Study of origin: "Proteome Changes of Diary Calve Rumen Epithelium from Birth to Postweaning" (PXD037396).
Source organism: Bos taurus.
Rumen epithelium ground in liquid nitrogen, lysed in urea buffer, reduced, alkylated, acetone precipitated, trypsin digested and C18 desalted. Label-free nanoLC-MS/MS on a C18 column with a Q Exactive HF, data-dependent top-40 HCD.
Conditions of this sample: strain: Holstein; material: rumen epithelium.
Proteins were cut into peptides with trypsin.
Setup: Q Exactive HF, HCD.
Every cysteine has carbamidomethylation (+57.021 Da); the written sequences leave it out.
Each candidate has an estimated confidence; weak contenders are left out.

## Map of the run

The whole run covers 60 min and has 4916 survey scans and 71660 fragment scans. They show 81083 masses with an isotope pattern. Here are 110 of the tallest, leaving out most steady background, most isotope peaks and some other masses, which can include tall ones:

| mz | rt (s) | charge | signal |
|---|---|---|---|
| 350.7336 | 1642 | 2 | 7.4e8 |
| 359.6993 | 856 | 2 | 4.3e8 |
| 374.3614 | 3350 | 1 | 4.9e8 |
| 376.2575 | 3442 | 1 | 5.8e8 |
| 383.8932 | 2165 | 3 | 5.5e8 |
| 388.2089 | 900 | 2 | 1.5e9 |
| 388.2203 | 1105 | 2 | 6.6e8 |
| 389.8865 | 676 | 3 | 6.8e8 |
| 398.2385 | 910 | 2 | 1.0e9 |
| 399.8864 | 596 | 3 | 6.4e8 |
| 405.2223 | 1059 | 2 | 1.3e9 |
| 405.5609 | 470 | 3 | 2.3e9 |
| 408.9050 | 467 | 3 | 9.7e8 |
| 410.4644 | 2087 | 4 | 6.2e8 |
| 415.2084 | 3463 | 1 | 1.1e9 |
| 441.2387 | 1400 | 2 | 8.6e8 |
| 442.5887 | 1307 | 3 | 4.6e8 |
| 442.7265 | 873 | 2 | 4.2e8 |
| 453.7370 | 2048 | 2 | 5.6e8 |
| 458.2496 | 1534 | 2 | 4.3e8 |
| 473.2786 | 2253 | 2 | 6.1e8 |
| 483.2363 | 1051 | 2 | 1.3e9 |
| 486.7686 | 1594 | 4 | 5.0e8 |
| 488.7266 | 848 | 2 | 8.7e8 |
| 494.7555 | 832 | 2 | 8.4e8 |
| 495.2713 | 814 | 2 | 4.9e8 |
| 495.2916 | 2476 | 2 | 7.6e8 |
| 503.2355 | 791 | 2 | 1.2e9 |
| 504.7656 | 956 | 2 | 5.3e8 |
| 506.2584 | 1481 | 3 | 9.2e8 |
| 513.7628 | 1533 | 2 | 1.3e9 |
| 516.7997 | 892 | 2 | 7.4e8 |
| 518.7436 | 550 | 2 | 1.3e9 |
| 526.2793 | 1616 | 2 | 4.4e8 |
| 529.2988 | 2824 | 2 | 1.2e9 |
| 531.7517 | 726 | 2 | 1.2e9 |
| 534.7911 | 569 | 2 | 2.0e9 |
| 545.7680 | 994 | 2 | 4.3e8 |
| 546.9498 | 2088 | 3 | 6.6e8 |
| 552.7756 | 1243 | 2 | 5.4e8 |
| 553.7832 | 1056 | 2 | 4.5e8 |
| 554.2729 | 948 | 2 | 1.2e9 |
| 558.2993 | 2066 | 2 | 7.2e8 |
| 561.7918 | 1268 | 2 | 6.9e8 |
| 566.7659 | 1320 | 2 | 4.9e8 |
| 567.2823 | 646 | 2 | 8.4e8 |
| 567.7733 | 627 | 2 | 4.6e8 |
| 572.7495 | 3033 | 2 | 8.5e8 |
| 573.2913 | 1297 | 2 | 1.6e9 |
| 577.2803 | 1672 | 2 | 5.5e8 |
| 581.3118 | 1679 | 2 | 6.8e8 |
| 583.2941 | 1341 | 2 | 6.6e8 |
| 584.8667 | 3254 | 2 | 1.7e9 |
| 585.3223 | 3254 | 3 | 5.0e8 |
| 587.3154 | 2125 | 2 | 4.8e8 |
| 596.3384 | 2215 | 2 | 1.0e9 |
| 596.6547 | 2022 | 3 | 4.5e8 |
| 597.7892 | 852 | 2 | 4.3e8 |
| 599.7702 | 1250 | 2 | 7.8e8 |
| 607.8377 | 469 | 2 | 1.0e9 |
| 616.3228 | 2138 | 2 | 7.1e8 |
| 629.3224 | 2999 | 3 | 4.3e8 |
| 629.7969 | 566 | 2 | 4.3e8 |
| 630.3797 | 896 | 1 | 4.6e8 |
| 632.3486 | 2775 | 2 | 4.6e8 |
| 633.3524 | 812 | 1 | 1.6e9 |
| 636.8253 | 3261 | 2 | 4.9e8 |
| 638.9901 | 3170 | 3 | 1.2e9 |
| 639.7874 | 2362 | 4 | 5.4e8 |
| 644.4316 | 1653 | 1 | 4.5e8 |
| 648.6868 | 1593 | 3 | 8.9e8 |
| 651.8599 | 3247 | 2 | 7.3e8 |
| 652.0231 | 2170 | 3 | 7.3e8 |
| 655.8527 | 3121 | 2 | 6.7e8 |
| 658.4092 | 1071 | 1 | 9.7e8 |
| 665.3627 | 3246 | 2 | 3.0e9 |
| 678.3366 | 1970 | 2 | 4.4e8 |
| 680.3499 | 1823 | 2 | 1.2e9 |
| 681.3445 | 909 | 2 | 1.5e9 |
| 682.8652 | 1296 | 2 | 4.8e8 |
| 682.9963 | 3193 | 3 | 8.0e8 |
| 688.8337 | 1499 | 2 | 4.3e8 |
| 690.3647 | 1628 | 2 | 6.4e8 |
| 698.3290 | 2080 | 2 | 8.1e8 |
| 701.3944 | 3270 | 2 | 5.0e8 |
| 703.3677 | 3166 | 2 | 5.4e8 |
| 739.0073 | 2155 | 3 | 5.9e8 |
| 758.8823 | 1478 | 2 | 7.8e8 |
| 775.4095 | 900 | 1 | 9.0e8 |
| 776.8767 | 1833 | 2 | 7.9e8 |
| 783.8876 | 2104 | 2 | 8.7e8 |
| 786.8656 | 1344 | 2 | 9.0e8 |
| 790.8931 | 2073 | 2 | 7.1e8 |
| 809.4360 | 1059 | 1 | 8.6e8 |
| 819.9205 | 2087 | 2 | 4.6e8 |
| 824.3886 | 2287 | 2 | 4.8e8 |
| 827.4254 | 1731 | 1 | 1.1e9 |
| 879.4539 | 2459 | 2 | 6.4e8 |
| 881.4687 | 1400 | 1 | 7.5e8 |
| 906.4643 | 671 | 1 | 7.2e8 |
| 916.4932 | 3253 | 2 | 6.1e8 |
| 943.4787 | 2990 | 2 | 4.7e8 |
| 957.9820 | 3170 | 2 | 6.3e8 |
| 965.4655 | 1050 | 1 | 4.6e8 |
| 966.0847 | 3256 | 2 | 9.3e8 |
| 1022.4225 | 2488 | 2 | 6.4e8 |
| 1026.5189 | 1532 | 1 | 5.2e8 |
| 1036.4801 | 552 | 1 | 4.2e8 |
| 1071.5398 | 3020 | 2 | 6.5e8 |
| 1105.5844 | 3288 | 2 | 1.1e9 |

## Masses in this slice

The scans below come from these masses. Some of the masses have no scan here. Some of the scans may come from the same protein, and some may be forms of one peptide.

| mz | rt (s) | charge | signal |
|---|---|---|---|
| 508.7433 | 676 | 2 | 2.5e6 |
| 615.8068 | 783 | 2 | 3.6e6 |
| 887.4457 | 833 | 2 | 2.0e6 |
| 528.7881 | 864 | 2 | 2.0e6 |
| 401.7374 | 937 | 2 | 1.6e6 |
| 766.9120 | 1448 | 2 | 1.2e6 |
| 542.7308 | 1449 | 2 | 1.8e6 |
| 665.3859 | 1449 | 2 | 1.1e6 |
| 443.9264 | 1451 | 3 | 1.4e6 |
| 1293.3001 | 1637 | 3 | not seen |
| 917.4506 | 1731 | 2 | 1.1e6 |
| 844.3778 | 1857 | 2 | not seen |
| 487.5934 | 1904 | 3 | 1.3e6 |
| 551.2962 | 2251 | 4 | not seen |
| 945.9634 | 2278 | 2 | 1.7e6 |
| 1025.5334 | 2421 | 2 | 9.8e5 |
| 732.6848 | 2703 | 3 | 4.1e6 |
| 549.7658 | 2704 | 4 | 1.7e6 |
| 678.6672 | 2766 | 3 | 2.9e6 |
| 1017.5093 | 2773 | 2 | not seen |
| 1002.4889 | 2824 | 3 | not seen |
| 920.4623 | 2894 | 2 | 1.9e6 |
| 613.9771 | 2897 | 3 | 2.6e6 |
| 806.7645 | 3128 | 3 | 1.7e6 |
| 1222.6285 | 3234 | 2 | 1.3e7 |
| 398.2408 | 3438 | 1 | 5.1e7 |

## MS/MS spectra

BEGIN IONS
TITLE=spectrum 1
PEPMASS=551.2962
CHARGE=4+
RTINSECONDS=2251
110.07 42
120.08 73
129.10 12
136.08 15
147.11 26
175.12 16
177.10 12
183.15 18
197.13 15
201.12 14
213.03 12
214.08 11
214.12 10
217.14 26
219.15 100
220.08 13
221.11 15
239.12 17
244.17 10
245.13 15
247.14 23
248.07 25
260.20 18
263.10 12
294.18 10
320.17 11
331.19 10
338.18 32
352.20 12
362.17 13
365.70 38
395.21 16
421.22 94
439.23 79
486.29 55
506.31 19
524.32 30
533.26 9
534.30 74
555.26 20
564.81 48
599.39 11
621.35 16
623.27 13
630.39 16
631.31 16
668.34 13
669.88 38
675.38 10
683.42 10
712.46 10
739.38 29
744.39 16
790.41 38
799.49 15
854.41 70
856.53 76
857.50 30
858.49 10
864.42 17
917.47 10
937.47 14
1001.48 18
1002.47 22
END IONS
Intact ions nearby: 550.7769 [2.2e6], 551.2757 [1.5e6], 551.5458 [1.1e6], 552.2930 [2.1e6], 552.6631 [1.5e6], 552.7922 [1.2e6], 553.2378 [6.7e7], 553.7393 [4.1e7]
Assignment: LDAGHELQPLAIVDQRPSSR (90%)
Source protein: Gap junction alpha-1 protein (GJA1, P18246)
Annotated peaks: 110.07 is H immonium, 175.12 is y1, 201.12 is a2, 365.70 is y6++, 564.81 is y10++, 621.35 is y11++, 669.88 is y12++, 864.42 is b8

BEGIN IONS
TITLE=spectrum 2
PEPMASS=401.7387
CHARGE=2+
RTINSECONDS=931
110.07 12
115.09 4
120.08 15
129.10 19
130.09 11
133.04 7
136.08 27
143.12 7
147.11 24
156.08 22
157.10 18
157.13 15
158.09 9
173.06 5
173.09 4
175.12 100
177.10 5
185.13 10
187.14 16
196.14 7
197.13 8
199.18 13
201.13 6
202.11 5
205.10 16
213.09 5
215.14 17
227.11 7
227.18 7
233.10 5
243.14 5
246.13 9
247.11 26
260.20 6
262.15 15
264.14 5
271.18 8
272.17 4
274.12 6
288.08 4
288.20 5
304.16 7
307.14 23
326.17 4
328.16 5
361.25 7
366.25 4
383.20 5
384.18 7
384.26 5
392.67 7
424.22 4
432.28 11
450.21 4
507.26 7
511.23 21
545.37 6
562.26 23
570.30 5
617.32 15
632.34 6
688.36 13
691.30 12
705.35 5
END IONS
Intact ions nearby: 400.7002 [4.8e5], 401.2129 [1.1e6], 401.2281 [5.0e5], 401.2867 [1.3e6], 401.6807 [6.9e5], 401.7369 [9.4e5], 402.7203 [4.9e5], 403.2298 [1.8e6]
Assignment: QELATLK (90%)
Source protein: General vesicular transport factor p115 (USO1, P41541)
Annotated peaks: 129.10 is y1-H2O, 130.09 is y1-NH3, 147.11 is y1, 260.20 is y2, 361.25 is y3, 424.22 is b4-H2O, 432.28 is y4, 545.37 is y5

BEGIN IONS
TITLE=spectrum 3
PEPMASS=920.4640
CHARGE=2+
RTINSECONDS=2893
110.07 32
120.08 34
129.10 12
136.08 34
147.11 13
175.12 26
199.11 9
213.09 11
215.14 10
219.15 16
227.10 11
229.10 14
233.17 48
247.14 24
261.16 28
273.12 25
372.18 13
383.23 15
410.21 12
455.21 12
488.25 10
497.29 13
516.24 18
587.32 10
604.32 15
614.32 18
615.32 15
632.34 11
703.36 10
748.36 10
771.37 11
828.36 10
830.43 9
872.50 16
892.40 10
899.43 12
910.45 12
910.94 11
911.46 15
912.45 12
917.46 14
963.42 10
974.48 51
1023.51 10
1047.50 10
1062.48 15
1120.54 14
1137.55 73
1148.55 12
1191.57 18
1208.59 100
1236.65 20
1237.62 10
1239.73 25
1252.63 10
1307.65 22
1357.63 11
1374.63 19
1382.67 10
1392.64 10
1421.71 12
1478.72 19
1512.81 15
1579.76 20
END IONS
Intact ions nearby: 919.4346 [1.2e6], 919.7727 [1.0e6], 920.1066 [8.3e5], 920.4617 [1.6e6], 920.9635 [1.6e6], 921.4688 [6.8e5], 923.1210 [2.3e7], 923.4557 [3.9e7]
Assignment: FLTGNVAYGSWFNHVK (99%)
Source protein: Sulfotransferase 1B1 (SULT1B1, Q3T0Y3)
Annotated peaks: 110.07 is H immonium, 120.08 is F immonium, 129.10 is y1-H2O, 136.08 is Y immonium, 147.11 is y1, 215.14 is LT internal, 233.17 is a2, 261.16 is b2, 273.12 is TGN internal, 383.23 is y3, 497.29 is y4, 516.24 is b5-NH3, 614.32 is b6-H2O, 615.32 is b6-NH3, 632.34 is b6, 830.43 is y6, 911.46 is precursor-H2O++, 917.46 is y7, 974.48 is y8, 1137.55 is y9, 1191.57 is y10-NH3, 1208.59 is y10, 1307.65 is y11, 1421.71 is y12, 1478.72 is y13, 1579.76 is y14

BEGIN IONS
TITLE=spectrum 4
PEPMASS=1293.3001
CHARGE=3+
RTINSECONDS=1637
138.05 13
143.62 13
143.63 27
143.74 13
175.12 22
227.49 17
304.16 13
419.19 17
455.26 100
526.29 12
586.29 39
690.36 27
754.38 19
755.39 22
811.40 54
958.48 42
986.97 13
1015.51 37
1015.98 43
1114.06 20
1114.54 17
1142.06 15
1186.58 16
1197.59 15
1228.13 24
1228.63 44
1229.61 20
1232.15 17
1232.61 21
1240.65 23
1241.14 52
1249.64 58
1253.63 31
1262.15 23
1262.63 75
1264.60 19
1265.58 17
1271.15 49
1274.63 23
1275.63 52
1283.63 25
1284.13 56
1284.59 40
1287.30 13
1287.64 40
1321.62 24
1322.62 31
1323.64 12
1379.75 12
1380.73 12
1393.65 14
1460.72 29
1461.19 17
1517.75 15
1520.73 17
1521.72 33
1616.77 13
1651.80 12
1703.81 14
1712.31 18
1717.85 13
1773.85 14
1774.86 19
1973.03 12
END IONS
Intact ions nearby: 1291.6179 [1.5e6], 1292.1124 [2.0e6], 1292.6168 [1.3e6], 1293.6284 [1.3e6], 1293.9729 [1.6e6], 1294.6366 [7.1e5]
Assignment: KPSSQTSELPSETSGVAKPEEGPPTGSVSGNDITAPPNK (60%)
Source protein: Microtubule-associated protein 4 (MAP4, P36225), if the peptide is right
Annotated peaks: 455.26 is y4, 526.29 is y5, 958.48 is b9, 1114.06 is b22++, 1253.63 is y26++, 1287.30 is precursor-H2O+++, 1287.64 is precursor-NH3+++, 1460.72 is y30++, 1616.77 is y33-NH3++, 1651.80 is y17, 1703.81 is b35-NH3++, 1712.31 is b35++, 1774.86 is y36-NH3++

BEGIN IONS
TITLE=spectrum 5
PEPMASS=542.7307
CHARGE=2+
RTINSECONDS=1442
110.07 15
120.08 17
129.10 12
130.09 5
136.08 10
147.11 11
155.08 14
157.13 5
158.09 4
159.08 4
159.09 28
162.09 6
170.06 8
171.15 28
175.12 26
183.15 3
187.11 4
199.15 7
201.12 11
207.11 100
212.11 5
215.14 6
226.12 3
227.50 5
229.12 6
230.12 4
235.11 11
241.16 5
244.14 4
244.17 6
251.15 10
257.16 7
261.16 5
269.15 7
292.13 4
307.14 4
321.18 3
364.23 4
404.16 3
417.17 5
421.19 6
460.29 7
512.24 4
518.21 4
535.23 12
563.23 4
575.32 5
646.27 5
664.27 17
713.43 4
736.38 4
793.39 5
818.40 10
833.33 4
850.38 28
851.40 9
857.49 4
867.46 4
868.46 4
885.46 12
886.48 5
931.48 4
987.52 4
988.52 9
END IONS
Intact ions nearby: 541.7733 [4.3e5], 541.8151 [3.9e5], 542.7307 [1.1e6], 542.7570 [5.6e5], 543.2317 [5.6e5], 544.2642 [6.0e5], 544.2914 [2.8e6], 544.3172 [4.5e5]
Assignment: SFWENNCK (99%)
Source protein: Sulfotransferase 1B1 (SULT1B1, Q3T0Y3)
Annotated peaks: 120.08 is F immonium, 129.10 is y1-H2O, 130.09 is y1-NH3, 147.11 is y1, 159.09 is W immonium, 207.11 is a2, 235.11 is b2, 307.14 is y2, 404.16 is y3-NH3, 417.17 is y6-NH3++, 421.19 is b3, 518.21 is y4-NH3, 535.23 is y4, 664.27 is b5, 833.33 is y6-NH3

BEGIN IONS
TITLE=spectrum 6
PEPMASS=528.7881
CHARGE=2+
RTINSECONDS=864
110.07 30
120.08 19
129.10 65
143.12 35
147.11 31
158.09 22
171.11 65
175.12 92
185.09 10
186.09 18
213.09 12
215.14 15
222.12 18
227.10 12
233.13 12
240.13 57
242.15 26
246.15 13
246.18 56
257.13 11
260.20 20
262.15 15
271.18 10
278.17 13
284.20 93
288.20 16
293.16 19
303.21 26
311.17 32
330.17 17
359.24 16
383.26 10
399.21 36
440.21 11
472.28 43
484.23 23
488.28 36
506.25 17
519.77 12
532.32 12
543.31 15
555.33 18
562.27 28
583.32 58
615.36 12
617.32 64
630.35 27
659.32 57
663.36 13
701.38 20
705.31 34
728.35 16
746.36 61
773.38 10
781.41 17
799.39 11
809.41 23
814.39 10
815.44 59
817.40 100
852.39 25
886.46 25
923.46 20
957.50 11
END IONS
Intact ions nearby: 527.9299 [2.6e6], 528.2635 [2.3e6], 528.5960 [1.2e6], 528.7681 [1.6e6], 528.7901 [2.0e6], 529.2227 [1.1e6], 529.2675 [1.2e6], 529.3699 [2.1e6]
Assignment: VAANASAPDLK (99%)
Source protein: Microtubule-associated protein 4 (MAP4, P36225)
Annotated peaks: 129.10 is y1-H2O, 143.12 is a2, 147.11 is y1, 171.11 is b2, 242.15 is b3, 257.13 is AAN internal, 260.20 is y2, 399.21 is y8-H2O++, 472.28 is y4, 543.31 is y5, 630.35 is y6, 701.38 is y7, 886.46 is y9, 957.50 is y10
Likely co-fragmented peptide: TDRPLPENPYHSR (3+, m/z 527.93): 175.12 is y1, 262.15 is y2, 562.27 is y4, 583.32 is b5, 659.32 is y5, 923.46 is b8

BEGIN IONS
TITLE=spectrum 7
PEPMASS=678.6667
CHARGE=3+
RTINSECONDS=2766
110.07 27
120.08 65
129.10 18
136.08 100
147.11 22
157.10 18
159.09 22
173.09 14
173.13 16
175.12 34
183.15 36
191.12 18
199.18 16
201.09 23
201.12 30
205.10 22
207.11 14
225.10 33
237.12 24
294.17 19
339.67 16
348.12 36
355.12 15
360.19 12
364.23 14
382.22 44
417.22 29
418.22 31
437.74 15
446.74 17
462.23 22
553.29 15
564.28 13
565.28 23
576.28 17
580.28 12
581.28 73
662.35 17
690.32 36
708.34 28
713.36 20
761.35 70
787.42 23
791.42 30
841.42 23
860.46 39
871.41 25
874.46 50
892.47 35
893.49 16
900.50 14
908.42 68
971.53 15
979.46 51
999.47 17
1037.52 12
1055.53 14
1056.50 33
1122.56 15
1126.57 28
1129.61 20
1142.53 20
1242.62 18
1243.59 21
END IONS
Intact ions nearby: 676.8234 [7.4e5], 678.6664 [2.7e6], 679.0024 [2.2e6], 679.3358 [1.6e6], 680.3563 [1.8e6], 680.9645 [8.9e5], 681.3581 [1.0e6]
Assignment: LIHGCPITYAFANNWEK (99%)
Source protein: Sulfotransferase 1B1 (SULT1B1, Q3T0Y3)
Annotated peaks: 110.07 is H immonium, 120.08 is F immonium, 129.10 is y1-H2O, 136.08 is Y immonium, 147.11 is y1, 159.09 is W immonium, 199.18 is a2, 339.67 is b6++, 355.12 is HGC internal, 364.23 is b3, 437.74 is b8-H2O++, 446.74 is b8++, 462.23 is y3, 553.29 is a5, 576.28 is y4, 581.28 is b5, 690.32 is y5, 761.35 is y6, 791.42 is b7, 871.41 is b15-NH3++, 874.46 is b8-H2O, 892.47 is b8, 908.42 is y7, 979.46 is y8, 1037.52 is b9-H2O, 1055.53 is b9, 1126.57 is b10, 1142.53 is y9, 1243.59 is y10

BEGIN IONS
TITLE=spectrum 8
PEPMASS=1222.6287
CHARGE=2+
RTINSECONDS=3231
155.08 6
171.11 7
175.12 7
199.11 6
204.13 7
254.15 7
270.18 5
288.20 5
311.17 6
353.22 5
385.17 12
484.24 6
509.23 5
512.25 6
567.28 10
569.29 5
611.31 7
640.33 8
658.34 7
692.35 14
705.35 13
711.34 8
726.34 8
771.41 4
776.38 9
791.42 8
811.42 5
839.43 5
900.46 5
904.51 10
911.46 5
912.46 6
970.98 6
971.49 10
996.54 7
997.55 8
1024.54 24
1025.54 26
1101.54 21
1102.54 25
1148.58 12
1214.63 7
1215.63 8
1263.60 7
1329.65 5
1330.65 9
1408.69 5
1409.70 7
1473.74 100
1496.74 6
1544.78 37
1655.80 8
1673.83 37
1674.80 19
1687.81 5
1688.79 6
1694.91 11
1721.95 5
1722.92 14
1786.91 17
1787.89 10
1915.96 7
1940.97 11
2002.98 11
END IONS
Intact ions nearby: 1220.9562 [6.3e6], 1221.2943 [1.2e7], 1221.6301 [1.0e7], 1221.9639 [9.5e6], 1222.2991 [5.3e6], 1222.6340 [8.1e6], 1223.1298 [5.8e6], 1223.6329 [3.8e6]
Assignment: VAASLSEIEAPLDEDIVSSTEIR (99%)
Source protein: Microtubule-associated protein 4 (MAP4, P36225)
Annotated peaks: 171.11 is b2, 175.12 is y1, 288.20 is y2, 311.17 is b4-H2O, 640.33 is b7-H2O, 658.34 is b7, 692.35 is y6, 791.42 is y7, 900.46 is b9, 904.51 is y8, 1148.58 is y10, 1263.60 is y11, 1473.74 is y13, 1544.78 is y14, 1655.80 is y15-H2O, 1673.83 is y15, 1786.91 is y16, 1915.96 is y17, 2002.98 is y18

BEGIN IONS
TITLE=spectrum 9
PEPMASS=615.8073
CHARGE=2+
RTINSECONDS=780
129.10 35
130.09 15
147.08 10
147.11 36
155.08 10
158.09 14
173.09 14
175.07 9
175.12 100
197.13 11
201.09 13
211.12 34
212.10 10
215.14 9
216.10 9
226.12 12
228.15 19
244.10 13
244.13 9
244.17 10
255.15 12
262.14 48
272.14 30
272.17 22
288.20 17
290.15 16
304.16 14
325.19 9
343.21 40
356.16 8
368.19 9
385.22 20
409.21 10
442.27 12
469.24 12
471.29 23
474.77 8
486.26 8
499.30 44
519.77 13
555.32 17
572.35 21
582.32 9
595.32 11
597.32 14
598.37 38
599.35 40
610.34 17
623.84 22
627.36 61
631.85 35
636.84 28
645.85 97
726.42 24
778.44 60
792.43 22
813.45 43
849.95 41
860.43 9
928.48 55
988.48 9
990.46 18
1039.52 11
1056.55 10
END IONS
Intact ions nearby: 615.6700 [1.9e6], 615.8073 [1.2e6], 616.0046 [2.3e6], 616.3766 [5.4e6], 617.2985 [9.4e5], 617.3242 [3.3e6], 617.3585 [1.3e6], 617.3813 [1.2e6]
Assignment: SSQDSVQGVAPR (99%)
Source protein: Collagen alpha-1(XVII) chain (COL17A1, A6QPB3)
Annotated peaks: 147.08 is a2, 158.09 is y1-NH3, 175.07 is b2, 175.12 is y1, 255.15 is y2-NH3, 272.17 is y2, 325.19 is GVAP internal, 343.21 is y3, 499.30 is y5, 519.77 is y10-H2O++, 610.34 is y6-NH3, 627.36 is y6, 726.42 is y7, 813.45 is y8, 928.48 is y9, 1039.52 is y10-NH3, 1056.55 is y10

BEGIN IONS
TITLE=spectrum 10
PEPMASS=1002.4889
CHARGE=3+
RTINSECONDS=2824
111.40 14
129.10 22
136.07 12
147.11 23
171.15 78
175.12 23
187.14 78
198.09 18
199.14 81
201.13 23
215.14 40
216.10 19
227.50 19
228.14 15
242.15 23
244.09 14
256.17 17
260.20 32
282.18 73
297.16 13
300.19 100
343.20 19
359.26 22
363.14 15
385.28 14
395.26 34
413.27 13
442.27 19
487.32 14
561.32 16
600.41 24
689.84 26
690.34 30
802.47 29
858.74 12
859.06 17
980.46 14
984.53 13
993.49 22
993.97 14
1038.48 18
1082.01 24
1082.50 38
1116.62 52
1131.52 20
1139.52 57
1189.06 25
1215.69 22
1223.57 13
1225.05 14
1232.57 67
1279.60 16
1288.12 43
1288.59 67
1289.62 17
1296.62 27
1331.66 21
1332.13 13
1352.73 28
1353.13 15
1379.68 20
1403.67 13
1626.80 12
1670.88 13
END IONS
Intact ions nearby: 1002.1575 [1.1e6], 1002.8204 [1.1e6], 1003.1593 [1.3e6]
Assignment: VVTIQSVDSNMCCGTHVSNLSDLQVIK with an M+1 precursor (75%); VVTIESVDSNMCCGTHVSNLSDLQVIK (15%)
Source protein: a variant or close relative of Alanyl-tRNA editing protein Aarsd1 (AARSD1, Q32LK1), if the peptide is right
Annotated peaks under the best match: 129.10 is y1-H2O, 147.11 is y1, 171.15 is a2, 187.14 is TI-CO internal, 198.09 is QS-H2O internal, 199.14 is b2, 201.13 is VT internal, 215.14 is TI internal, 216.10 is QS internal, 228.14 is NL internal, 260.20 is y2, 282.18 is b3-H2O, 300.19 is b3, 343.20 is TIQ internal, 359.26 is y3, 385.28 is a4, 395.26 is b4-H2O, 413.27 is b4, 442.27 is VTIQ internal, 487.32 is y4, 600.41 is y5, 802.47 is y7, 1038.48 is y18++, 1082.01 is y19++, 1116.62 is y10, 1139.52 is y20++, 1189.06 is y21++, 1215.69 is y11, 1223.57 is y22-H2O++, 1232.57 is y22++, 1296.62 is y23++, 1352.73 is y12, 1353.13 is y24++, 1403.67 is y25++, 1670.88 is y15

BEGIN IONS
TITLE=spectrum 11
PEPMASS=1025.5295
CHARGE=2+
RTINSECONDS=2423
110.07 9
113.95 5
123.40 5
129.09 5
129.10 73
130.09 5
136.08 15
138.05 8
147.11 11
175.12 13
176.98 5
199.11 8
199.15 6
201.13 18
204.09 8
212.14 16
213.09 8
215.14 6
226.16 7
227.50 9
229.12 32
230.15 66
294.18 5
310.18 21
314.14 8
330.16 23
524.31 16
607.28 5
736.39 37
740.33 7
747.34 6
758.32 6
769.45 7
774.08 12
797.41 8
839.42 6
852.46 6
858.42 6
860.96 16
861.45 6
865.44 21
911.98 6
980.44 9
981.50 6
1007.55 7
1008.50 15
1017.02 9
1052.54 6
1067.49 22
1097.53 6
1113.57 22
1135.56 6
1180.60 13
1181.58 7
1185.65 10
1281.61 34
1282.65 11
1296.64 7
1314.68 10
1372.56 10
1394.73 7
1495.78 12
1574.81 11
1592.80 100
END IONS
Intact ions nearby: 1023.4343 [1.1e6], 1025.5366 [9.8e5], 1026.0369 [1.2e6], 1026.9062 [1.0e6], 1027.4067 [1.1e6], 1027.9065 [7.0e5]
Assignment: DLTKPTITISDEPDTLYK (99%)
Source protein: Small ribosomal subunit protein uS10m (MRPS10, P82670)
Annotated peaks: 129.10 is y1-H2O, 130.09 is y1-NH3, 136.08 is Y immonium, 147.11 is y1, 199.11 is PT internal, 201.13 is a2, 213.09 is PD internal, 215.14 is LT internal, 229.12 is b2, 230.15 is TK internal, 310.18 is y2, 314.14 is PDT internal, 330.16 is b3, 524.31 is y4, 736.39 is y6, 769.45 is b7, 860.96 is y15++, 865.44 is y7, 980.44 is y8, 1017.02 is precursor-NH3++, 1067.49 is y9, 1185.65 is b11, 1281.61 is y11, 1314.68 is b12, 1394.73 is y12, 1574.81 is y14-H2O, 1592.80 is y14

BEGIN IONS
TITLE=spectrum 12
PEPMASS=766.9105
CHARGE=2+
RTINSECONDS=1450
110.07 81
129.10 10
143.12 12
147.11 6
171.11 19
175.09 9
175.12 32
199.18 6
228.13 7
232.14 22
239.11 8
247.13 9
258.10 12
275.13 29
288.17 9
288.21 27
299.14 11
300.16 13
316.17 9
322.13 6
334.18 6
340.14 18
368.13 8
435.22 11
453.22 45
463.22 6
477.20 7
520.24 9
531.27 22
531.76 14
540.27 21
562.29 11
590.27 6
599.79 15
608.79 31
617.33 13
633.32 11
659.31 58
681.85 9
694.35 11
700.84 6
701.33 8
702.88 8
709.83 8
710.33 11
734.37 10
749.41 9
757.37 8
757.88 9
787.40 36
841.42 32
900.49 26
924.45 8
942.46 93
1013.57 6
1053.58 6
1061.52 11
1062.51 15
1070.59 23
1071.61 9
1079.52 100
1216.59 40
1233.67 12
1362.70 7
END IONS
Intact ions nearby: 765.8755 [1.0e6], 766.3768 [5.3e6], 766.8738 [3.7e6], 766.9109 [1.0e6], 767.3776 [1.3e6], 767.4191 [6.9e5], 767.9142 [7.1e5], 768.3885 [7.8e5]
Assignment: AVEYGLIKPSQDGR (99%)
Source protein: Protein unc-45 homolog A (UNC45A, A0AAA9T3T4)
Annotated peaks: 143.12 is a2, 171.11 is b2, 175.12 is y1, 232.14 is y2, 300.16 is b3, 334.18 is YGL internal, 463.22 is b4, 520.24 is b5, 617.33 is y11++, 633.32 is b6, 659.31 is y6, 681.85 is y12++, 787.40 is y7, 900.49 is y8, 1013.57 is y9, 1070.59 is y10, 1233.67 is y11, 1362.70 is y12

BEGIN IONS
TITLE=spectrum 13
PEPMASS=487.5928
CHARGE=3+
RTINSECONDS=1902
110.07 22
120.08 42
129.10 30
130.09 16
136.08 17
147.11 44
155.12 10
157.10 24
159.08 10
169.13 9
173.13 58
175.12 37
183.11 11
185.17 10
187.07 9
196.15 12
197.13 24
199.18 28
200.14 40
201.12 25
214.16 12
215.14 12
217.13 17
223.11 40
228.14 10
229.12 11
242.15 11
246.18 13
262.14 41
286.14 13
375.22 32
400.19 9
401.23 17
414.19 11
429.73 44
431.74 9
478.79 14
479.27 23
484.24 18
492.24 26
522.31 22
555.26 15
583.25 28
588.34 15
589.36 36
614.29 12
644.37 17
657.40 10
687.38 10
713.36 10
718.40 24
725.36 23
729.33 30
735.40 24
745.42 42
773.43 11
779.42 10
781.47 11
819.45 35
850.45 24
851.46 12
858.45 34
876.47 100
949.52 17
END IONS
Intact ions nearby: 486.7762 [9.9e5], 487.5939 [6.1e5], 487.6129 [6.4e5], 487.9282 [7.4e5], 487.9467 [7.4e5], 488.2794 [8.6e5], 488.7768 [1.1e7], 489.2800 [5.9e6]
Assignment: RDSSHPFVGLAFK (90%)
Source protein: Elongation factor G, mitochondrial (GFM1, A0AAA9TGR1)
Annotated peaks: 110.07 is H immonium, 120.08 is F immonium, 129.10 is y1-H2O, 130.09 is y1-NH3, 147.11 is y1, 183.11 is y3++, 414.19 is b7++, 492.24 is b9++, 583.25 is b5, 781.47 is y7
Likely co-fragmented peptide: ILDAVVAQEPLHR (3+, m/z 487.61): 175.12 is y1, 522.31 is y4, 779.42 is y6, 850.45 is y7, 949.52 is y8

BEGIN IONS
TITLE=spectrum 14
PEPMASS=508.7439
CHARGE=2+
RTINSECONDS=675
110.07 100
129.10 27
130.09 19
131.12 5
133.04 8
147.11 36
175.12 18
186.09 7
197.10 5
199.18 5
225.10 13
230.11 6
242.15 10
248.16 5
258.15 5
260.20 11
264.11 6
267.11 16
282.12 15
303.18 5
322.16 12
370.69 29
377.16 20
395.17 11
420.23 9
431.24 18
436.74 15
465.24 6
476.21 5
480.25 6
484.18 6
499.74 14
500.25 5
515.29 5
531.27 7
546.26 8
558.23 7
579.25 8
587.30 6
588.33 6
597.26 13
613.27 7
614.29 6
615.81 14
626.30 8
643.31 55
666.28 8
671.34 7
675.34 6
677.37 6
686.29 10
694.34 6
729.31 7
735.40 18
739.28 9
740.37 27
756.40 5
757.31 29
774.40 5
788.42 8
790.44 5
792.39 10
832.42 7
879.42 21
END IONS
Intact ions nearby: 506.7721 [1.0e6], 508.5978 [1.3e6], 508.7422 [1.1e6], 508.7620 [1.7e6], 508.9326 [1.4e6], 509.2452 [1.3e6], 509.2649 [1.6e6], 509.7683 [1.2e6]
Assignment: HSDGSLCIK (99%)
Source protein: Signal recognition particle 9 kDa protein (SRP9, A0ABI0NJT4)
Annotated peaks: 110.07 is H immonium, 129.10 is y1-H2O, 130.09 is y1-NH3, 133.04 is C(cam) immonium, 147.11 is y1, 197.10 is a2, 225.10 is b2, 258.15 is GSL internal, 260.20 is y2, 420.23 is y3, 484.18 is b5, 499.74 is precursor-H2O++, 579.25 is b6-H2O, 597.26 is b6, 677.37 is y6, 739.28 is b7-H2O, 792.39 is y7, 879.42 is y8

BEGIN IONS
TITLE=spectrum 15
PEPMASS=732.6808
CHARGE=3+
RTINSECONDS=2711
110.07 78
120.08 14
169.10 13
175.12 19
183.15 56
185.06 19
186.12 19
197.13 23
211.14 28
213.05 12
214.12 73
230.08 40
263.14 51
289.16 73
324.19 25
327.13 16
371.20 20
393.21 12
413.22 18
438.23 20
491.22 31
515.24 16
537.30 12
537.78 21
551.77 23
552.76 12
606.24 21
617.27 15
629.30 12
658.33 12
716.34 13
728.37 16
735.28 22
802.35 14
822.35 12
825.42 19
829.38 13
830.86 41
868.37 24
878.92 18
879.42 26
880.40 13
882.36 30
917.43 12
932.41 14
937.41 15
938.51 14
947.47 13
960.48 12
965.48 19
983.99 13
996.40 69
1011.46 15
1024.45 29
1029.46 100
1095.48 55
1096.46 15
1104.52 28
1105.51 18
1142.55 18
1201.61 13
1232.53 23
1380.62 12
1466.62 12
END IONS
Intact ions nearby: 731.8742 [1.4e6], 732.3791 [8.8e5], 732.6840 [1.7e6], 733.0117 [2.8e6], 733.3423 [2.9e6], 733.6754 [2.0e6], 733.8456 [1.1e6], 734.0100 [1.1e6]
Assignment: DNPLVNYTHLPSEVMDHSK (99%)
Source protein: Sulfotransferase 1B1 (SULT1B1, Q3T0Y3)
Annotated peaks: 110.07 is H immonium, 213.05 is b2-NH3, 230.08 is b2, 327.13 is b3, 371.20 is y3, 515.24 is y9++, 617.27 is y5, 716.34 is y6, 829.38 is y14++, 878.92 is y15++, 879.42 is y15++ M+1, 917.43 is b8, 932.41 is y8, 983.99 is y17++, 1011.46 is y9-H2O, 1029.46 is y9, 1142.55 is y10

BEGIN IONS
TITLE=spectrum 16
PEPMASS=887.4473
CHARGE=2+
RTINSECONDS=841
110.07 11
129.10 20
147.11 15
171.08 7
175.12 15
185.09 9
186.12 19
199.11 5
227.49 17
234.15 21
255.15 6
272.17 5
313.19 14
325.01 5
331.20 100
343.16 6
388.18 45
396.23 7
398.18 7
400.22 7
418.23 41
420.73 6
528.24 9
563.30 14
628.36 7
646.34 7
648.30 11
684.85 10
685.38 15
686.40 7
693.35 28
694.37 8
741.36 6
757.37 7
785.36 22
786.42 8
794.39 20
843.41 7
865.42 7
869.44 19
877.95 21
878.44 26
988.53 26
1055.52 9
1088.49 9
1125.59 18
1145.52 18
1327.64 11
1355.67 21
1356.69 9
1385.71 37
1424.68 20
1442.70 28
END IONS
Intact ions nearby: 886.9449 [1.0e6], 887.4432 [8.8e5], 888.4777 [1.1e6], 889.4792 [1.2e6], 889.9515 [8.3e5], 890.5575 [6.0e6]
Assignment: GKSDPYHTTTGPLSPSK with an M+1 precursor (99%)
Source protein: Gap junction alpha-1 protein (GJA1, P18246)
Annotated peaks: 110.07 is H immonium, 129.10 is y1-H2O, 147.11 is y1, 185.09 is SP internal, 186.12 is b2, 234.15 is y2, 255.15 is b3-H2O, 313.19 is y3-H2O, 331.20 is y3, 388.18 is b4, 398.18 is PYH internal, 400.22 is y4-H2O, 418.23 is y4, 563.30 is y11++, 628.36 is y6, 648.30 is b6, 684.85 is y13-NH3++, 685.38 is y7, 693.35 is y13++, 785.36 is b7, 786.42 is y8, 794.39 is y15++, 877.95 is precursor-H2O++, 878.44 is precursor-NH3++, 988.53 is y10, 1088.49 is b10, 1125.59 is y11, 1145.52 is b11, 1355.67 is b13, 1385.71 is y13, 1424.68 is b14-H2O, 1442.70 is b14

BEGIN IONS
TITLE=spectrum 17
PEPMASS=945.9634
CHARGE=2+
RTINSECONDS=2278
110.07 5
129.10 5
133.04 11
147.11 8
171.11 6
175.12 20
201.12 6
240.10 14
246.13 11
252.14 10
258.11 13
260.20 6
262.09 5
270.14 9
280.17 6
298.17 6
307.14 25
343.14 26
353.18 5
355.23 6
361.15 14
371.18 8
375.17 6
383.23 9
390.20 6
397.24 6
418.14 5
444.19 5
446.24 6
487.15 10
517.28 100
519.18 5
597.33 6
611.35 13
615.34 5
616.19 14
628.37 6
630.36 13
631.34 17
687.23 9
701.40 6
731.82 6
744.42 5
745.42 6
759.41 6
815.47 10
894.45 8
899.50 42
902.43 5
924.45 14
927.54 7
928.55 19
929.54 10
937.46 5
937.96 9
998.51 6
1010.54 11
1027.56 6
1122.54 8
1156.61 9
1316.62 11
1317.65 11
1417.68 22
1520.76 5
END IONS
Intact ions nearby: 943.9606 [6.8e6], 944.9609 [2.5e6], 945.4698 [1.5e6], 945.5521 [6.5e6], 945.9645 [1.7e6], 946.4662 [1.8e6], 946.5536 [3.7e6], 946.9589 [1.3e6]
Assignment: EQLDSSN[Deamidated]STIAILQNEK (85%)
Source protein: General vesicular transport factor p115 (USO1, P41541)
Annotated peaks: 129.10 is y1-H2O, 147.11 is y1, 240.10 is b2-H2O, 258.11 is b2, 353.18 is b3-H2O, 390.20 is y3, 631.34 is y5, 744.42 is y6, 815.47 is y7, 928.55 is y8, 937.46 is precursor-NH3++, 937.96 is precursor-NH3++ M+1, 1520.76 is y14

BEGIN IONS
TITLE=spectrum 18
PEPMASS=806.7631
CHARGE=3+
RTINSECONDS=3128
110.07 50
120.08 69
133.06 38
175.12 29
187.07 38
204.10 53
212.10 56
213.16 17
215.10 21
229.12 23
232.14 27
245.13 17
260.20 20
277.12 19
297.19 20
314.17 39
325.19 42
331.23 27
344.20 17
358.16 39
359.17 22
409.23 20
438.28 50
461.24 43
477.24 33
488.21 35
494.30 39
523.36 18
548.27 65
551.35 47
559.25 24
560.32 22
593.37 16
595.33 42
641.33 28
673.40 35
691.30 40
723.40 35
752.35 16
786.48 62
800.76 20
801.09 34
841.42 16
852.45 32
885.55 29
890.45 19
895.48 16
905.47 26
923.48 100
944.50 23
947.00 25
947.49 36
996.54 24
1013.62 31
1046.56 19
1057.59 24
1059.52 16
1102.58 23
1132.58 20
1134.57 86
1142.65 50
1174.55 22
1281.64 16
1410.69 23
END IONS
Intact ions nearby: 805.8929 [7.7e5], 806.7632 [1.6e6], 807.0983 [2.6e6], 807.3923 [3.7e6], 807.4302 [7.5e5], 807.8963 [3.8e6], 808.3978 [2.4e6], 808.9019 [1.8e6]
Assignment: VDLHFIALVHVDGHLYELDGR (90%)
Source protein: Ubiquitin carboxyl-terminal hydrolase isozyme L3 (UCHL3, Q2TBG8)
Annotated peaks: 110.07 is H immonium, 120.08 is F immonium, 175.12 is y1, 215.10 is b2, 232.14 is y2, 752.35 is y6, 800.76 is precursor-H2O+++, 801.09 is precursor-NH3+++, 895.48 is y16-NH3++, 1059.52 is y9, 1102.58 is y19++, 1174.55 is y10, 1410.69 is y12
Likely co-fragmented peptide: LDEIEQVILVGGATR (2+, m/z 806.95): 229.12 is b2, 358.16 is b3, 461.24 is y5, 673.40 is y7, 786.48 is y8, 885.55 is y9, 1013.62 is y10, 1142.65 is y11

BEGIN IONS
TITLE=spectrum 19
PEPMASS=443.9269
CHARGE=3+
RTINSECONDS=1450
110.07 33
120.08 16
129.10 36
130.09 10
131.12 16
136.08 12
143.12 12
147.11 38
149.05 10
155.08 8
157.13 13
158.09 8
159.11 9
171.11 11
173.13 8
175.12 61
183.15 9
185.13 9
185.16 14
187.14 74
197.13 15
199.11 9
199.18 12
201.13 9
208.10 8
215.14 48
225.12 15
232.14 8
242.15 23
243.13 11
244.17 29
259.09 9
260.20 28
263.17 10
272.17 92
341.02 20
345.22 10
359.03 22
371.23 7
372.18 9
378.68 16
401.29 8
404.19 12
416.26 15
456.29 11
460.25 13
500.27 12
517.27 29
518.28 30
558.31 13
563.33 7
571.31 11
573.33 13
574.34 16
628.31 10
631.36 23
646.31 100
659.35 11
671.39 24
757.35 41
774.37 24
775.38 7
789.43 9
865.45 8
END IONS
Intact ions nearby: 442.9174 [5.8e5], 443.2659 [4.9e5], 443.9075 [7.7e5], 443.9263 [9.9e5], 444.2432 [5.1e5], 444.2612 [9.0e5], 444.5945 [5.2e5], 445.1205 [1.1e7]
Assignment: KKLEAELEELK (90%)
Source protein: Myosin heavy chain 14 (MYH14, A0AAA9S4Q7)
Annotated peaks: 129.10 is b2++, 130.09 is y1-NH3, 147.11 is y1, 260.20 is y2, 371.23 is y3-H2O, 500.27 is y4-H2O, 518.28 is y4, 631.36 is y5

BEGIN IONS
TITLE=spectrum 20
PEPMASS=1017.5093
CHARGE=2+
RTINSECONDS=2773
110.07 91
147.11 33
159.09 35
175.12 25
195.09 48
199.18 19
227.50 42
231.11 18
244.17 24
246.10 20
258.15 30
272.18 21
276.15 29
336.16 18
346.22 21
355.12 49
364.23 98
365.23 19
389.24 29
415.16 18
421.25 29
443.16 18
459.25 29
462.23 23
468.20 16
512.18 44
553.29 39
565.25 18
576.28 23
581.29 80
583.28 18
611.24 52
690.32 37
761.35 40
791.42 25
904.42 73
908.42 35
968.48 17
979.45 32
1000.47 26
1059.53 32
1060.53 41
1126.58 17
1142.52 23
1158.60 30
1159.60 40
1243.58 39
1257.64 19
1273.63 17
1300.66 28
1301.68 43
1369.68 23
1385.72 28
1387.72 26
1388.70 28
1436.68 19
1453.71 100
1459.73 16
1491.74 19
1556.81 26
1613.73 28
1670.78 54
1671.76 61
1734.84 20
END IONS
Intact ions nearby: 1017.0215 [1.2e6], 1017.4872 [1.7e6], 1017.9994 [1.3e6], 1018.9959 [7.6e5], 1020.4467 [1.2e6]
The same neutral mass as scan 7, in a different charge state and at about the same time. Shared peaks include that scan's y3, y4, y5, y6, y7, y8, y9 and y10.
Assignment: LIHGCPITYAFANNWEK (90%)
Source protein: Sulfotransferase 1B1 (SULT1B1, Q3T0Y3)
Annotated peaks: 110.07 is H immonium, 147.11 is y1, 159.09 is W immonium, 195.09 is HG internal, 199.18 is a2, 258.15 is y2-H2O, 276.15 is y2, 346.22 is b3-H2O, 355.12 is HGC internal, 364.23 is b3, 421.25 is b4, 462.23 is y3, 468.20 is IHGC internal, 553.29 is a5, 576.28 is y4, 581.29 is b5, 690.32 is y5, 761.35 is y6, 791.42 is b7, 904.42 is y15++, 908.42 is y7, 979.45 is y8, 1126.58 is b10, 1142.52 is y9, 1243.58 is y10, 1273.63 is b11, 1436.68 is y12-NH3, 1453.71 is y12, 1613.73 is y13, 1670.78 is y14

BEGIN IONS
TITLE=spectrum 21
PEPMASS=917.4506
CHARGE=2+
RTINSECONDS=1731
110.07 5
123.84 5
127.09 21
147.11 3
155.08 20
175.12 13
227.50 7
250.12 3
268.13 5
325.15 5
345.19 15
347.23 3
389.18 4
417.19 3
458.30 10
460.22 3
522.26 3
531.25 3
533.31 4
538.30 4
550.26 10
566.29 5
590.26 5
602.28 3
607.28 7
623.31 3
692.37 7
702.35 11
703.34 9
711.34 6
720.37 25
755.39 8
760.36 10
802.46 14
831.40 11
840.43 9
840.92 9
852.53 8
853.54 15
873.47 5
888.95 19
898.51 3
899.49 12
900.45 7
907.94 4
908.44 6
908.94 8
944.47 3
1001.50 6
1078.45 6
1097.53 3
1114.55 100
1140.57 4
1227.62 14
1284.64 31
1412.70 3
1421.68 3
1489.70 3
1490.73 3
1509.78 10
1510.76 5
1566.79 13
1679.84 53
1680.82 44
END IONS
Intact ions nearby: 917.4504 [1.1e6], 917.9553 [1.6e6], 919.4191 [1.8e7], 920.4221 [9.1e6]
Assignment: [Gln->pyro-Glu]-QSLTHGSSGYINSSGSLR (90%)
Source protein: Collagen alpha-1(XVII) chain (COL17A1, A6QPB3)
Annotated peaks: 110.07 is H immonium, 175.12 is y1, 550.26 is b5, 590.26 is b6-NH3, 607.28 is b6, 702.35 is y7-H2O, 703.34 is y7-NH3, 711.34 is y14++, 720.37 is y7, 908.44 is precursor-H2O++, 908.94 is precursor-H2O++ M+1, 1140.57 is y11, 1421.68 is y14

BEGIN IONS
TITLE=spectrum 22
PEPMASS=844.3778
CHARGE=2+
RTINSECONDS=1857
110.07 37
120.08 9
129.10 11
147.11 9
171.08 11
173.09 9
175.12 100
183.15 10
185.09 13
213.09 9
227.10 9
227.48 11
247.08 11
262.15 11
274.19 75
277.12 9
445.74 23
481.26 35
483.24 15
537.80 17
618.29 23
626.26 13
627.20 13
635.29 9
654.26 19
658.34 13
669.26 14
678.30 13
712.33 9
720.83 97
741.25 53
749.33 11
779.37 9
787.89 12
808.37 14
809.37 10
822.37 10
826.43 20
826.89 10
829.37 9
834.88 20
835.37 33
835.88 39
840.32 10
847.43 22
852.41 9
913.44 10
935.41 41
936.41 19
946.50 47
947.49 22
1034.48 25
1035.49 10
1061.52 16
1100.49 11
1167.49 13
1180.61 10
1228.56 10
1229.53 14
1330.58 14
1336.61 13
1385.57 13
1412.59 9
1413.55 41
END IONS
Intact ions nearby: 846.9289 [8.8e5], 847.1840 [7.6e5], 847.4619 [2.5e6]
Assignment: ACDLGHVWACANASR (99%)
Source protein: Cytochrome c oxidase assembly factor 7 (COA7, A0AAA9TD90)
Annotated peaks: 110.07 is H immonium, 175.12 is y1, 262.15 is y2, 654.26 is b6, 678.30 is y6, 749.33 is y7, 835.37 is precursor-H2O++, 935.41 is y8, 1034.48 is y9, 1228.56 is y11

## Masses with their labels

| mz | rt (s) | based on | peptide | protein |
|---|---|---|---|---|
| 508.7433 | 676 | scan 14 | HSDGSLCIK | SRP9 |
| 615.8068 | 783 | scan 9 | SSQDSVQGVAPR | COL17A1 |
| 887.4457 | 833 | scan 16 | GKSDPYHTTTGPLSPSK with an M+1 precursor | GJA1 |
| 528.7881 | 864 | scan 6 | VAANASAPDLK | MAP4 |
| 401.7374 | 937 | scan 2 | QELATLK | USO1 |
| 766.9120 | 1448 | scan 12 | AVEYGLIKPSQDGR | UNC45A |
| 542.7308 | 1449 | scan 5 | SFWENNCK | SULT1B1 |
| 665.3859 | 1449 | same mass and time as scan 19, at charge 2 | KKLEAELEELK | MYH14 |
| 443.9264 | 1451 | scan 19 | KKLEAELEELK | MYH14 |
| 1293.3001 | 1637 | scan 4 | KPSSQTSELPSETSGVAKPEEGPPTGSVSGNDITAPPNK (uncertain) | MAP4, if the peptide is right |
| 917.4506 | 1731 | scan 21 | [Gln->pyro-Glu]-QSLTHGSSGYINSSGSLR | COL17A1 |
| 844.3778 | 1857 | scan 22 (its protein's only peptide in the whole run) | ACDLGHVWACANASR | COA7 (rests on one peptide) |
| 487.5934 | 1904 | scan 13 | RDSSHPFVGLAFK | GFM1 |
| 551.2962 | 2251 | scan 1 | LDAGHELQPLAIVDQRPSSR | GJA1 |
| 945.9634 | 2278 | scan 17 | EQLDSSN[Deamidated]STIAILQNEK | USO1 |
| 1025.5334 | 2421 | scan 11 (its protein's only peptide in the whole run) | DLTKPTITISDEPDTLYK | MRPS10 (rests on one peptide) |
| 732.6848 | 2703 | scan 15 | DNPLVNYTHLPSEVMDHSK | SULT1B1 |
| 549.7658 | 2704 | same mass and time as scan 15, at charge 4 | DNPLVNYTHLPSEVMDHSK | SULT1B1 |
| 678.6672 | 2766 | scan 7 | LIHGCPITYAFANNWEK | SULT1B1 |
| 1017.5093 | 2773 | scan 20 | LIHGCPITYAFANNWEK | SULT1B1 |
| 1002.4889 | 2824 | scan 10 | VVTIQSVDSNMCCGTHVSNLSDLQVIK with an M+1 precursor (uncertain) | a variant or close relative of AARSD1, if the peptide is right |
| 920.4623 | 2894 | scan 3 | FLTGNVAYGSWFNHVK | SULT1B1 |
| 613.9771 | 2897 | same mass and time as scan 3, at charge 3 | FLTGNVAYGSWFNHVK | SULT1B1 |
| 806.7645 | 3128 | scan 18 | VDLHFIALVHVDGHLYELDGR | UCHL3 |
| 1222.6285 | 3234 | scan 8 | VAASLSEIEAPLDEDIVSSTEIR | MAP4 |
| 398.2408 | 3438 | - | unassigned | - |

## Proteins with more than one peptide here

- Scans 1 and 16: 2 peptides of Gap junction alpha-1 protein (GJA1, P18246). These scans cover residues 243-259 and 348-367 of its 383 residues.
- Scans 2 and 17: 2 peptides of General vesicular transport factor p115 (USO1, P41541). These scans cover residues 791-797 and 875-891 of its 961 residues.
- Scans 3, 5, 7, 15 and 20: 4 peptides of Sulfotransferase 1B1 (SULT1B1, Q3T0Y3). These scans cover residues 14-30, 118-125, 163-178 and 235-253 of its 296 residues.
- Scans 6 and 8: 2 peptides of Microtubule-associated protein 4 (MAP4, P36225). These scans cover residues 383-405 and 869-879 of its 1072 residues. Scan 4 may belong here too.
- Scans 9 and 21: 2 peptides of Collagen alpha-1(XVII) chain (COL17A1, A6QPB3). These scans cover residues 55-72 and 525-536 of its 1473 residues.